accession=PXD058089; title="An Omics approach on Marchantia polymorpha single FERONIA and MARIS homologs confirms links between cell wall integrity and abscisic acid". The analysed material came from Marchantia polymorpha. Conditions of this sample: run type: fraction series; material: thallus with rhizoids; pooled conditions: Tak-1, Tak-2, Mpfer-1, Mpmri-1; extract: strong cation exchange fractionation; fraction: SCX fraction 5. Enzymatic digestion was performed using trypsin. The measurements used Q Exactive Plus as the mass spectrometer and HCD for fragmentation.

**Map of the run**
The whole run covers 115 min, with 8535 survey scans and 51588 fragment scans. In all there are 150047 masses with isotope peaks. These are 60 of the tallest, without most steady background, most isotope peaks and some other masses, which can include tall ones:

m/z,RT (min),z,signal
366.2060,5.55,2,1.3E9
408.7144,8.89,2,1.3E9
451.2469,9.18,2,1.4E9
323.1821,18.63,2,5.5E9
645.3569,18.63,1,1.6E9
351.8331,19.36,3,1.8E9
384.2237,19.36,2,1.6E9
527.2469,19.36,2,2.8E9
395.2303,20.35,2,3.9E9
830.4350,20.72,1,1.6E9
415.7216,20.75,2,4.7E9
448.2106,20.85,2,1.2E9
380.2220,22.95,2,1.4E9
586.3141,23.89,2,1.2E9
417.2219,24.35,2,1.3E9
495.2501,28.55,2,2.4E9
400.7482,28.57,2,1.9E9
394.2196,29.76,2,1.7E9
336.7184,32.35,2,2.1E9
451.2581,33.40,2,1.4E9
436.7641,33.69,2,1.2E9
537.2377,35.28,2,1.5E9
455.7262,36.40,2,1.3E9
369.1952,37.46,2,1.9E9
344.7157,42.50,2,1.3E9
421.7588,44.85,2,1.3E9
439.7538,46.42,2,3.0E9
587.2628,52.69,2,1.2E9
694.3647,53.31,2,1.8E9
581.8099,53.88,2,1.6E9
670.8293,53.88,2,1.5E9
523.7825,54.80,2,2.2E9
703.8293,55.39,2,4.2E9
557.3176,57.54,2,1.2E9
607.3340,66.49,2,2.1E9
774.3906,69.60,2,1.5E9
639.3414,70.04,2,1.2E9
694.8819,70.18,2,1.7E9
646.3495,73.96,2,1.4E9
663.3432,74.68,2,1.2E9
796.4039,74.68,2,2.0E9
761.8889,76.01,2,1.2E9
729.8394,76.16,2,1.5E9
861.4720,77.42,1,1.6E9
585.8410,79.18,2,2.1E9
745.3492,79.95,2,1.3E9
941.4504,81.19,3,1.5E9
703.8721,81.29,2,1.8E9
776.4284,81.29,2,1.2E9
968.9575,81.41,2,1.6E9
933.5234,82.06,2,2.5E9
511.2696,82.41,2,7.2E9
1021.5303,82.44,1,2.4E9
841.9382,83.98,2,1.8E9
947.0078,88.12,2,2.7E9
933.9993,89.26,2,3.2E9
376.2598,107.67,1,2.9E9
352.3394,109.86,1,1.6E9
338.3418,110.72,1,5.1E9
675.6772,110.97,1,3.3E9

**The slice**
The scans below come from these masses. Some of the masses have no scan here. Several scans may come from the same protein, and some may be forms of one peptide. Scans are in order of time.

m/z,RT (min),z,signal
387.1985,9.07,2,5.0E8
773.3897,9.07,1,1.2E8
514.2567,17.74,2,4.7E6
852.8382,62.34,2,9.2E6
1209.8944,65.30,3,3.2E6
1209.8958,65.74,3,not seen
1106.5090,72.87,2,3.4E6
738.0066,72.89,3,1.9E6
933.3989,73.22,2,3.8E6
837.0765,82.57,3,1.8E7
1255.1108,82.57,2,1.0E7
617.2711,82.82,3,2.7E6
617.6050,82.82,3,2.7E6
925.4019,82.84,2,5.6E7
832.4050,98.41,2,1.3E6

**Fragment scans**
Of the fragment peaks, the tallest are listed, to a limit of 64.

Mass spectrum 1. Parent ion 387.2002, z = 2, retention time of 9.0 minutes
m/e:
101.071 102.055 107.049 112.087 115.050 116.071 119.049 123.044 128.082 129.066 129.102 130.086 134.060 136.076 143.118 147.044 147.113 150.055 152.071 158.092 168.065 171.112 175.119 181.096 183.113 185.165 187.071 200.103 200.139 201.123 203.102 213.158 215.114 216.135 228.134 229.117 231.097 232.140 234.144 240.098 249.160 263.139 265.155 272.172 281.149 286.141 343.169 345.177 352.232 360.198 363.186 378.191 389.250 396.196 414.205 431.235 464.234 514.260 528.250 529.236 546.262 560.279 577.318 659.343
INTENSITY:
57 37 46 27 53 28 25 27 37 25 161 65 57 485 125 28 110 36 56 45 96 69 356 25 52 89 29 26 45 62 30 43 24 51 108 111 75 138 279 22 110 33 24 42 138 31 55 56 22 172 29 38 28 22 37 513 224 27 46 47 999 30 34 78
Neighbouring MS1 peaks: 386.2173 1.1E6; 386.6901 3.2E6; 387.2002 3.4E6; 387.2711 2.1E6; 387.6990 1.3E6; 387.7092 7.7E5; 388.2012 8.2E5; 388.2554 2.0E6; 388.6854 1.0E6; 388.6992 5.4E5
Likeliest peptide: GGLDAQGR (secure)
From: Photosystem II 10 kDa polypeptide, chloroplastic (AXG93_1356s1000, A0A176WR39)
Interpreted peaks:
175.119: y1 +R
232.140: y2 +G
360.198: y3 +Q
431.235: y4 +A
546.262: y5 +D
659.343: y6 +L
115.050: b2 +GG
228.134: b3 +L
158.092: y1-17
215.114: y2-17
343.169: y3-17
528.250: y5-18
529.236: y5-17
200.139: a3
378.191: prec-18(2+)
143.118: int GL-28
171.112: int GL
187.071: int DA
200.103: int AQ
201.123: int LD-28
229.117: int LD
286.141: int GLD
101.071: imm Q
112.087: imm R-17

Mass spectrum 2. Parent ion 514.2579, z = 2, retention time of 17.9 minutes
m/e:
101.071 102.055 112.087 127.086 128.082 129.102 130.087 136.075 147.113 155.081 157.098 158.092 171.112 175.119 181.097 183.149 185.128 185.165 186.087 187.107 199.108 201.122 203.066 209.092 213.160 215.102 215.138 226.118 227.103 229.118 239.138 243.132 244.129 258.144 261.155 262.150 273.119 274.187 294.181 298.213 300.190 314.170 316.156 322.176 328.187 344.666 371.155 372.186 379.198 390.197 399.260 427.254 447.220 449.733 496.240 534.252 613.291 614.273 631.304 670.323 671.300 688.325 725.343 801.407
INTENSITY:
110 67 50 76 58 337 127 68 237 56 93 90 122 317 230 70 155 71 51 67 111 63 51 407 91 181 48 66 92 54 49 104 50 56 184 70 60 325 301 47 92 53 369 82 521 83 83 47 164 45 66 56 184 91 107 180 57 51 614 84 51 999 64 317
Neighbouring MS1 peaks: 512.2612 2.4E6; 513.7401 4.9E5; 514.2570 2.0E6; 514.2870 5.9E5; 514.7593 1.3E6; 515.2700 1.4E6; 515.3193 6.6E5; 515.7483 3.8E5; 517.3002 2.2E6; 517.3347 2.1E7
Likeliest peptide: EPLGPSGENK (secure)
From: Photosystem II 10 kDa polypeptide, chloroplastic (AXG93_1356s1000, A0A176WR39)
Interpreted peaks:
147.113: y1 +K
261.155: y2 +N
390.197: y3 +E
447.220: y4 +G
534.252: y5 +S
631.304: y6 +P
316.156: y6(2+)
688.325: y7 +G
344.666: y7(2+)
801.407: y8 +L
449.733: y9(2+) +P
227.103: b2 +EP
129.102: y1-18
130.087: y1-17
244.129: y2-17
372.186: y3-18
613.291: y6-18
614.273: y6-17
670.323: y7-18
671.300: y7-17
209.092: b2-18
322.176: b3-18
379.198: b4-18
102.055: a1
199.108: a2
127.086: int GP-28
155.081: int GP
171.112: int LG
371.155: int PSGE

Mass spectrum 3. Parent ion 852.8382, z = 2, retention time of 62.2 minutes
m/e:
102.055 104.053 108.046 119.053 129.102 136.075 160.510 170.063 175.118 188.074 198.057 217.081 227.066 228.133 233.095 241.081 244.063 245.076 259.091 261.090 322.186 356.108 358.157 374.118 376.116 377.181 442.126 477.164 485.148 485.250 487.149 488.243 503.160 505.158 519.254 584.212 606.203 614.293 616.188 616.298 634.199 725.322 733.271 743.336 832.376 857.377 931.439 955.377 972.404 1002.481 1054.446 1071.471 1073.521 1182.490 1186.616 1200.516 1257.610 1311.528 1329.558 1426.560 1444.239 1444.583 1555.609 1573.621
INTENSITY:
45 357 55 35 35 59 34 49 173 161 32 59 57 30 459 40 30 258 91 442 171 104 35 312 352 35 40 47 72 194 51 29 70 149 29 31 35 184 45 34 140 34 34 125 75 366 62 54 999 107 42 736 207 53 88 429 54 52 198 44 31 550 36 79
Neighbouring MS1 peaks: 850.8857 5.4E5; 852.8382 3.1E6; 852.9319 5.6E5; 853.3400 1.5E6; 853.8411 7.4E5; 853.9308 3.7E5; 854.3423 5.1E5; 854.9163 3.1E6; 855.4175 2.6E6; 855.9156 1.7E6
Likeliest peptide: MEDEEVDNEEYFR (secure)
From: Peptidase C14 caspase domain-containing protein (AXG93_237s1000, A0A176VKF0)
Interpreted peaks:
175.118: y1 +R
322.186: y2 +F
485.250: y3 +Y
614.293: y4 +E
743.336: y5 +E
857.377: y6 +N
972.404: y7 +D
1071.471: y8 +V
1200.516: y9 +E
1329.558: y10 +E
1444.583: y11 +D
1573.621: y12 +E
261.090: b2 +ME
376.116: b3 +D
505.158: b4 +E
634.199: b5 +E
733.271: b6 +V
725.322: y5-18
955.377: y7-17
1054.446: y8-17
1426.560: y11-18
1555.609: y12-18
487.149: b4-18
616.188: b5-18
233.095: a2
477.164: a4
606.203: a5
217.081: int ED-28
227.066: int ED-18
241.081: int EE-18
245.076: int ED
259.091: int EE
356.108: int EDE-18
358.157: int EEV
374.118: int EDE
503.160: int EDEE
102.055: imm E
104.053: imm M
136.075: imm Y

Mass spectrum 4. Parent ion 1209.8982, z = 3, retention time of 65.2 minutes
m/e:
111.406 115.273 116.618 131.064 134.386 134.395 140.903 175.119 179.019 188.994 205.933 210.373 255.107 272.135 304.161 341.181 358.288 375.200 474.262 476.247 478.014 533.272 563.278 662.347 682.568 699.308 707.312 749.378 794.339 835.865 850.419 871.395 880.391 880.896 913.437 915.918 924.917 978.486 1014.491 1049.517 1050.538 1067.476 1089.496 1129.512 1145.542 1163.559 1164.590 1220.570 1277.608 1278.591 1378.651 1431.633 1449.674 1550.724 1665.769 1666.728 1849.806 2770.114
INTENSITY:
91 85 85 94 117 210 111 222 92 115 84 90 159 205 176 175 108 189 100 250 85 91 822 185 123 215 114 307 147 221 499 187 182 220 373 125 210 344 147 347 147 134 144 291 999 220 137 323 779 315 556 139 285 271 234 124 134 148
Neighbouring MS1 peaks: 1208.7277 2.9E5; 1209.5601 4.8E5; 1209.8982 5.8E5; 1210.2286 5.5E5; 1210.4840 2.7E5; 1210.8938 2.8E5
Likeliest peptide: DRPSNETLTDGGSTSSTAALDTATGGNAQTSVSTAER isolated at M+1 (secure)
From: Inorganic phosphate transporter (AXG93_2318s1140, A0A176VNY5)
Interpreted peaks:
175.119: y1 +R
304.161: y2 +E
375.200: y3 +A
476.247: y4 +T
563.278: y5 +S
662.347: y6 +V
749.378: y7 +S
850.419: y8 +T
978.486: y9 +Q
1049.517: y10 +A
1163.559: y11 +N
1220.570: y12 +G
1277.608: y13 +G
1378.651: y14 +T
1449.674: y15 +A
1550.724: y16 +T
1665.769: y17 +D
272.135: b2 +DR
699.308: b6
913.437: b8 +TL
1014.491: b9 +T
1129.512: b10 +D
1431.633: b14
924.917: b19(2+)
1089.496: b22(2+) +LDT
1145.542: y11-18
255.107: b2-17
707.312: b14-18(2+)
794.339: b16-18(2+)
880.391: b18-18(2+)
915.918: b19-18(2+)
880.896: b18-18(2+) M+1

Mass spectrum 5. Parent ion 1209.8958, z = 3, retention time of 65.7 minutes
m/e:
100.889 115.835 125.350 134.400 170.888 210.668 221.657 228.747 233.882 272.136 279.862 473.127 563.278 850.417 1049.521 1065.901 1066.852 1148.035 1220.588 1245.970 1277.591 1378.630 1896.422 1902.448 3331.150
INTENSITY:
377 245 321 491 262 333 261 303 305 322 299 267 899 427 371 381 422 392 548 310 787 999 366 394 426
Likeliest peptide: DRPSNETLTDGGSTSSTAALDTATGGNAQTSVSTAER isolated at M+1 (uncertain)
From: Inorganic phosphate transporter (AXG93_2318s1140, A0A176VNY5), if the peptide is right
Interpreted peaks:
563.278: y5
850.417: y8 +TSV
1049.521: y10 +AQ
1220.588: y12 +GN
1277.591: y13 +G
1378.630: y14 +T
272.136: b2 +DR

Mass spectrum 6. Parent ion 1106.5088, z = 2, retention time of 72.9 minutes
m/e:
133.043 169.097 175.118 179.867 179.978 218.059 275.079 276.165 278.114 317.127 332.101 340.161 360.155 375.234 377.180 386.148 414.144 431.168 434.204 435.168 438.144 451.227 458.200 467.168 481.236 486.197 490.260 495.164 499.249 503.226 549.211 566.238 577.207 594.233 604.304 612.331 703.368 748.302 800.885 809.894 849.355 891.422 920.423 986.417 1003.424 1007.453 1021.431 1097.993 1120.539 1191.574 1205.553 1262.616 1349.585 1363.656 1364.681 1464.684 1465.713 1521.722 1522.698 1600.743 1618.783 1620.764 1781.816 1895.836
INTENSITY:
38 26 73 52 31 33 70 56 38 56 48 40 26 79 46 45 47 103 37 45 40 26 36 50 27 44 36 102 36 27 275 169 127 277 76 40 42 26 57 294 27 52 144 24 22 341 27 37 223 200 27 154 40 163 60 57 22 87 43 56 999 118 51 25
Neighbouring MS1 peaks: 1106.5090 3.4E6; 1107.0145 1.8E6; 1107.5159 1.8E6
Likeliest peptide: VGC(+57.02)NYPGTTAALSGC(+57.02)VNDVTR (secure)
From: Peptidase C14 caspase domain-containing protein (AXG93_237s1000, A0A176VKF0)
Interpreted peaks:
175.118: y1 +R
276.165: y2 +T
375.234: y3 +V
490.260: y4 +D
604.304: y5 +N
703.368: y6 +V
920.423: y8 +GC(+57.02)
1007.453: y9 +S
1120.539: y10 +L
1191.574: y11 +A
1262.616: y12 +A
1363.656: y13 +T
1521.722: y15 +GT
1618.783: y16 +P
809.894: y16(2+)
891.422: y17(2+) +Y
317.127: b3 +VGC(+57.02)
431.168: b4 +N
594.233: b5 +Y
748.302: b7 +PG
849.355: b8 +T
1021.431: b10 +TA
1205.553: b12 +AL
800.885: y16-18(2+)
414.144: b4-17
577.207: b5-17
1003.424: b10-18
566.238: a5
1097.993: prec-17(2+)
218.059: int GC(+57.02)
275.079: int C(+57.02)N
278.114: int NY
332.101: int GC(+57.02)N
438.144: int C(+57.02)NY
495.164: int GC(+57.02)NY
499.249: int PGTTAA
133.043: imm C(cam)

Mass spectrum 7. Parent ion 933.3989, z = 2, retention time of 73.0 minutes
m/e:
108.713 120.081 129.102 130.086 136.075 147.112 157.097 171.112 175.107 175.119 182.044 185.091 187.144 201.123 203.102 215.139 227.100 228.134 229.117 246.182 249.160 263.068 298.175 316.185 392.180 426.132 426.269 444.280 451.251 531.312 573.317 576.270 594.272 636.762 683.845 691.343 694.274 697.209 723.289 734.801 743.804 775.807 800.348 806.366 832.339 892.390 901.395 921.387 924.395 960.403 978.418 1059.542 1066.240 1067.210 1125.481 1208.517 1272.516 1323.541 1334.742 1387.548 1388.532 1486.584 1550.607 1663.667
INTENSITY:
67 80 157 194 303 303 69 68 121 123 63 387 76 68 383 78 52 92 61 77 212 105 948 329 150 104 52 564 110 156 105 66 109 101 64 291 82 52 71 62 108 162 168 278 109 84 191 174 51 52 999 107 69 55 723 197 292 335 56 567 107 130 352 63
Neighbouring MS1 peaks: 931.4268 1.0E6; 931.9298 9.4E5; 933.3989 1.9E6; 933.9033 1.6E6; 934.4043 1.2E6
Likeliest peptide: TTLYDM(+15.99)FGDDC(+57.02)SPTVK (secure)
From: Peptidase C14 caspase domain-containing protein (AXG93_237s1000, A0A176VKF0)
Interpreted peaks:
147.112: y1 +K
246.182: y2 +V
444.280: y4 +PT
531.312: y5 +S
691.343: y6 +C(+57.02)
806.366: y7 +D
921.387: y8 +D
978.418: y9 +G
1125.481: y10 +F
1272.516: y11 +M(+15.99)
636.762: y11(2+)
1387.548: y12 +D
694.274: y12(2+)
1550.607: y13 +Y
775.807: y13(2+)
832.339: y14(2+) +L
203.102: b2 +TT
316.185: b3 +L
594.272: b5 +YD
129.102: y1-18
130.086: y1-17
426.269: y4-18
960.403: y9-18
1208.517: y11-64
1323.541: y12-64
743.804: y13-64(2+)
800.348: y14-64(2+)
185.091: b2-18
298.175: b3-18
576.270: b5-18
723.289: b6-18
175.107: a2
901.395: prec-64(2+)
924.395: prec-18(2+)
187.144: int TL-28
201.123: int TV
215.139: int TL
263.068: int DM(+15.99)
392.180: int LYD
426.132: int YDM(+15.99)
120.081: imm F
136.075: imm Y

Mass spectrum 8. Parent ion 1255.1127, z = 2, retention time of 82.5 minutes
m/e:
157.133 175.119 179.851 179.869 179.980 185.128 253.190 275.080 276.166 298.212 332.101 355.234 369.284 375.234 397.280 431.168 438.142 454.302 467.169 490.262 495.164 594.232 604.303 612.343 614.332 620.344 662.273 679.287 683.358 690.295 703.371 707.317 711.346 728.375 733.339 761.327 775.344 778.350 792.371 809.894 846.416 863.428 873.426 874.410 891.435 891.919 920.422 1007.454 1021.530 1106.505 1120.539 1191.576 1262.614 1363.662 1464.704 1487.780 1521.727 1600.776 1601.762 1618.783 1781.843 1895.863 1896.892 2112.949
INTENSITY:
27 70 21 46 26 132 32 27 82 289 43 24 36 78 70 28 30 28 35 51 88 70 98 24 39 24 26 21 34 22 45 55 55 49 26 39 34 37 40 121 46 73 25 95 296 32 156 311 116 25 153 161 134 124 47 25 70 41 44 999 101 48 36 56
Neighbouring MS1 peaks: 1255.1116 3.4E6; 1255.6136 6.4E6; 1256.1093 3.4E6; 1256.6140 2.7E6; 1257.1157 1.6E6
Against scan 6, the neutral mass is about 297.21 Da heavier. The peaks in common include that scan's y9, y10, y11, y12, y13, y15, y16 and y16(2+). Moved by the same mass: scan 6's b3 to 614.332 (b6 here), b4 to 728.375 (b7 here), b5 to 891.435 (b8 here).
Likeliest peptide: ALLVGC(+57.02)NYPGTTAALSGC(+57.02)VNDVTR (secure)
From: Peptidase C14 caspase domain-containing protein (AXG93_237s1000, A0A176VKF0)
Interpreted peaks:
175.119: y1 +R
276.166: y2 +T
375.234: y3 +V
490.262: y4 +D
604.303: y5 +N
703.371: y6 +V
920.422: y8 +GC(+57.02)
1007.454: y9 +S
1120.539: y10 +L
1191.576: y11 +A
1262.614: y12 +A
1363.662: y13 +T
1464.704: y14 +T
1521.727: y15 +G
1618.783: y16 +P
809.894: y16(2+)
1781.843: y17 +Y
2112.949: y20 +GC(+57.02)N
1106.505: y21(2+) +V
185.128: b2 +AL
298.212: b3 +L
397.280: b4 +V
454.302: b5 +G
614.332: b6 +C(+57.02)
728.375: b7 +N
891.435: b8 +Y
1600.776: y16-18
1601.762: y16-17
711.346: b7-17
873.426: b8-18
874.410: b8-17
157.133: a2
369.284: a4
275.080: int C(+57.02)N
332.101: int GC(+57.02)N
431.168: int VGC(+57.02)N
438.142: int C(+57.02)NY
495.164: int GC(+57.02)NY

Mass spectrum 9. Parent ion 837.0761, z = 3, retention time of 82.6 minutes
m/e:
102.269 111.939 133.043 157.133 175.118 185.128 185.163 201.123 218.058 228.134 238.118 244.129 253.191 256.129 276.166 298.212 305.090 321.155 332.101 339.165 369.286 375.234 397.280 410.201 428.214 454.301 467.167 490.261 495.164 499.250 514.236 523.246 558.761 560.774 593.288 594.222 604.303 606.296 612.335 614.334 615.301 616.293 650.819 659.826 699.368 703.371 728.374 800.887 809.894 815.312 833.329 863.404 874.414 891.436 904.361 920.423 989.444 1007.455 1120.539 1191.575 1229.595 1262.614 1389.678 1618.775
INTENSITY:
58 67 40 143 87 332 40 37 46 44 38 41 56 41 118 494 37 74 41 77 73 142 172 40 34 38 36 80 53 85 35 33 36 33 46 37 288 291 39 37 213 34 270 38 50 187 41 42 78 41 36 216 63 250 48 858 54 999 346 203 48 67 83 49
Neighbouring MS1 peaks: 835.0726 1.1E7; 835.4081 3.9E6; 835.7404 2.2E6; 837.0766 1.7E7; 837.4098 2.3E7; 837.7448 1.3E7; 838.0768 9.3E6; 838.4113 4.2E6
Same neutral mass as scan 8, at another charge and at about the same time. Recurring here: scan 8's y6, y8, y9, y10, y11, y12, y16 and y16(2+).
Likeliest peptide: ALLVGC(+57.02)NYPGTTAALSGC(+57.02)VNDVTR (secure)
From: Peptidase C14 caspase domain-containing protein (AXG93_237s1000, A0A176VKF0)
Interpreted peaks:
175.118: y1 +R
276.166: y2 +T
375.234: y3 +V
490.261: y4 +D
604.303: y5 +N
703.371: y6 +V
863.404: y7 +C(+57.02)
920.423: y8 +G
1007.455: y9 +S
1120.539: y10 +L
560.774: y10(2+)
1191.575: y11 +A
1262.614: y12 +A
1618.775: y16
809.894: y16(2+)
185.128: b2 +AL
298.212: b3 +L
397.280: b4 +V
454.301: b5 +G
614.334: b6 +C(+57.02)
728.374: b7 +N
891.436: b8 +Y
1389.678: b14
989.444: y9-18
800.887: y16-18(2+)
874.414: b8-17
1229.595: b12-18
157.133: a2
369.286: a4
201.123: int LS
218.058: int GC(+57.02)
238.118: int PGT-18
244.129: int TAA
256.129: int PGT
305.090: int SGC(+57.02)
332.101: int GC(+57.02)N
428.214: int VNDV
495.164: int GC(+57.02)NY
499.250: int PGTTAA
133.043: imm C(cam)

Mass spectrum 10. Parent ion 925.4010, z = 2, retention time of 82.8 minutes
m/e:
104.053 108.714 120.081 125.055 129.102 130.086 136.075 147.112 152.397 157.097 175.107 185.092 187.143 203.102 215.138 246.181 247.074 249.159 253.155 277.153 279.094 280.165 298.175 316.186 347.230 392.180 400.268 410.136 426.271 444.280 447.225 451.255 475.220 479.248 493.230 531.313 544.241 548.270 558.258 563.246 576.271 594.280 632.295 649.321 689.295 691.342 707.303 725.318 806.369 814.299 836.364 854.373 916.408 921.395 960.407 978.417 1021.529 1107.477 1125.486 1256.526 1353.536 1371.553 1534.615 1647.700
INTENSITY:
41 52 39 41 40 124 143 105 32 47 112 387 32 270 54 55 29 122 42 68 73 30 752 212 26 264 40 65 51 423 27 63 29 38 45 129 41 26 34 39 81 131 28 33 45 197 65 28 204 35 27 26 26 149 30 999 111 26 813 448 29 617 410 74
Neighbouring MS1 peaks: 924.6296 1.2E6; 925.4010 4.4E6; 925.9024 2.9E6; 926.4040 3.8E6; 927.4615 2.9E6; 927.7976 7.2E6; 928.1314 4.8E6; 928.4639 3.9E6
Against scan 7, the neutral mass is about 16.00 Da lighter. Recurring here: that scan's y2, y4, y5, y6, y7, y8, y9 and y10. Moved by the same mass: scan 7's y11 to 1256.526, y12 to 1371.553, y13 to 1534.615.
Likeliest peptide: TTLYDMFGDDC(+57.02)SPTVK (secure)
From: Peptidase C14 caspase domain-containing protein (AXG93_237s1000, A0A176VKF0)
Interpreted peaks:
147.112: y1 +K
246.181: y2 +V
347.230: y3 +T
444.280: y4 +P
531.313: y5 +S
691.342: y6 +C(+57.02)
806.369: y7 +D
921.395: y8 +D
978.417: y9 +G
1125.486: y10 +F
563.246: y10(2+)
1256.526: y11 +M
1371.553: y12 +D
1534.615: y13 +Y
1647.700: y14 +L
203.102: b2 +TT
316.186: b3 +L
479.248: b4 +Y
594.280: b5 +D
725.318: b6 +M
129.102: y1-18
130.086: y1-17
426.271: y4-18
960.407: y9-18
1107.477: y10-18
1353.536: y12-18
185.092: b2-18
298.175: b3-18
576.271: b5-18
707.303: b6-18
854.373: b7-18
175.107: a2
451.255: a4
187.143: int TL-28
215.138: int TL
247.074: int DM
249.159: int LY-28
277.153: int LY
392.180: int LYD
410.136: int YDM
493.230: int TLYD
104.053: imm M
120.081: imm F
136.075: imm Y

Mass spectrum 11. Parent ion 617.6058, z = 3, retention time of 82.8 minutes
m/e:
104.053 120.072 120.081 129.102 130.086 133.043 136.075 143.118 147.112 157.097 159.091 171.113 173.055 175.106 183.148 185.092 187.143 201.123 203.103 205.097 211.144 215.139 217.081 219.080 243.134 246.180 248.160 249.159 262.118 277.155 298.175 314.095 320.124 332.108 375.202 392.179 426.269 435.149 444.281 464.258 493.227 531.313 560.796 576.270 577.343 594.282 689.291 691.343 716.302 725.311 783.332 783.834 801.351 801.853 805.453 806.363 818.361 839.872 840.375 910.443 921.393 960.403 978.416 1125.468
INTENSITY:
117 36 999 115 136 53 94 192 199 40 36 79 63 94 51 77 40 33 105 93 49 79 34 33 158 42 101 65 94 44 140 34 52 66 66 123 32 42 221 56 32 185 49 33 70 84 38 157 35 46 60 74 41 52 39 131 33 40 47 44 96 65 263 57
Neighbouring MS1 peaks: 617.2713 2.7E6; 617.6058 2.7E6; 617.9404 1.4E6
Likeliest peptide: TTLYDMFGDDC(+57.02)SPTVK isolated at M+1 (secure)
From: Peptidase C14 caspase domain-containing protein (AXG93_237s1000, A0A176VKF0)
Interpreted peaks:
147.112: y1 +K
246.180: y2 +V
444.281: y4 +PT
531.313: y5 +S
691.343: y6 +C(+57.02)
806.363: y7 +D
921.393: y8 +D
978.416: y9 +G
203.103: b2 +TT
594.282: b5 +LYD
725.311: b6 +M
129.102: y1-18
130.086: y1-17
426.269: y4-18
960.403: y9-18
185.092: b2-18
298.175: b3-18
576.270: b5-18
175.106: a2
173.055: int GD
187.143: int TL-28
201.123: int TV
205.097: int FG
215.139: int TL
249.159: int LY-28
277.155: int LY
320.124: int FGD
392.179: int LYD
435.149: int FGDD
493.227: int TLYD
104.053: imm M
120.081: imm F
133.043: imm C(cam)
136.075: imm Y

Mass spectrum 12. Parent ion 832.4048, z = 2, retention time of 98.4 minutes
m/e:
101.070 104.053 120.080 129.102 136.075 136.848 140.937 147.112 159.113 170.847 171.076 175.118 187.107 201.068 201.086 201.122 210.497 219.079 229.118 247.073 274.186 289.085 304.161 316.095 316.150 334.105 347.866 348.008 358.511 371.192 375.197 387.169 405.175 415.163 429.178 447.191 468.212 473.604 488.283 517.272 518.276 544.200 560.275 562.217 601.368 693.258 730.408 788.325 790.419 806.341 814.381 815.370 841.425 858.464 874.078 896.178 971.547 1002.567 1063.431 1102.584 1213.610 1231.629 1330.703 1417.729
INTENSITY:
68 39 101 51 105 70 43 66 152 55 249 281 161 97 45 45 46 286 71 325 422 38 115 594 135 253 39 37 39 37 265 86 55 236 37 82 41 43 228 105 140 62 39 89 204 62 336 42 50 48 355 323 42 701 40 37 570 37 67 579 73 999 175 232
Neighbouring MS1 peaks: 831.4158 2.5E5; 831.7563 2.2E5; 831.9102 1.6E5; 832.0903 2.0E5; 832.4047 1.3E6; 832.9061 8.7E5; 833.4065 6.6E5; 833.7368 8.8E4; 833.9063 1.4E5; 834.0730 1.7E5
Likeliest peptide: N(+0.98)MSVEMLQELLAER (secure)
From: Peptidase C14 caspase domain-containing protein (AXG93_237s1000, A0A176VKF0)
Interpreted peaks:
175.118: y1 +R
304.161: y2 +E
375.197: y3 +A
488.283: y4 +L
601.368: y5 +L
730.408: y6 +E
858.464: y7 +Q
971.547: y8 +L
1102.584: y9 +M
1231.629: y10 +E
1330.703: y11 +V
1417.729: y12 +S
247.073: b2 +N(+0.98)M
334.105: b3 +S
562.217: b5 +VE
693.258: b6 +M
806.341: b7 +L
1063.431: b9 +QE
841.425: y7-17
1213.610: y10-18
316.095: b3-18
415.163: b4-18
544.200: b5-18
788.325: b7-18
219.079: a2
159.113: int SV-28
187.107: int SV
201.086: int AE
201.122: int VE-28
229.118: int VE
316.150: int SVE
371.192: int LQE
447.191: int MSVE
101.070: imm Q
104.053: imm M

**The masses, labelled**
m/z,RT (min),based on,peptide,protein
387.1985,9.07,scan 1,GGLDAQGR,"Photosystem II 10 kDa polypeptide, chloroplastic (A0A176WR39)"
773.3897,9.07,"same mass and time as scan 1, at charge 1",GGLDAQGR,"Photosystem II 10 kDa polypeptide, chloroplastic (A0A176WR39)"
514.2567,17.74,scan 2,EPLGPSGENK,"Photosystem II 10 kDa polypeptide, chloroplastic (A0A176WR39)"
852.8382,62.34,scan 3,MEDEEVDNEEYFR,Peptidase C14 caspase domain-containing protein (A0A176VKF0)
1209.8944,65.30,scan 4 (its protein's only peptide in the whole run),DRPSNETLTDGGSTSSTAALDTATGGNAQTSVSTAER isolated at M+1,Inorganic phosphate transporter (A0A176VNY5) (rests on one peptide)
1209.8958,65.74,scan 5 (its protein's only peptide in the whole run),DRPSNETLTDGGSTSSTAALDTATGGNAQTSVSTAER isolated at M+1 (uncertain),"Inorganic phosphate transporter (A0A176VNY5), if the peptide is right (rests on one peptide)"
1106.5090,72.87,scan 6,VGC(+57.02)NYPGTTAALSGC(+57.02)VNDVTR,Peptidase C14 caspase domain-containing protein (A0A176VKF0)
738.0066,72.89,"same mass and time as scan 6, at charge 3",VGC(+57.02)NYPGTTAALSGC(+57.02)VNDVTR,Peptidase C14 caspase domain-containing protein (A0A176VKF0)
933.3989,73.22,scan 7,TTLYDM(+15.99)FGDDC(+57.02)SPTVK,Peptidase C14 caspase domain-containing protein (A0A176VKF0)
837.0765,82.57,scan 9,ALLVGC(+57.02)NYPGTTAALSGC(+57.02)VNDVTR,Peptidase C14 caspase domain-containing protein (A0A176VKF0)
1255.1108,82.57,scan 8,ALLVGC(+57.02)NYPGTTAALSGC(+57.02)VNDVTR,Peptidase C14 caspase domain-containing protein (A0A176VKF0)
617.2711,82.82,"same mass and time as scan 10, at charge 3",TTLYDMFGDDC(+57.02)SPTVK,Peptidase C14 caspase domain-containing protein (A0A176VKF0)
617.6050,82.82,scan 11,TTLYDMFGDDC(+57.02)SPTVK isolated at M+1,Peptidase C14 caspase domain-containing protein (A0A176VKF0)
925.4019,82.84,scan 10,TTLYDMFGDDC(+57.02)SPTVK,Peptidase C14 caspase domain-containing protein (A0A176VKF0)
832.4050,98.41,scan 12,N(+0.98)MSVEMLQELLAER,Peptidase C14 caspase domain-containing protein (A0A176VKF0)

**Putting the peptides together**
- Scans 1 and 2: 2 peptides of Photosystem II 10 kDa polypeptide, chloroplastic (AXG93_1356s1000, A0A176WR39). These scans cover residues 59-68 and 71-78 of its 147 residues.
- Scans 3, 6, 7, 8, 9, 10, 11 and 12: 5 peptides of Peptidase C14 caspase domain-containing protein (AXG93_237s1000, A0A176VKF0). These scans cover residues 5-28, 185-198, 210-225 and 263-275 of its 389 residues.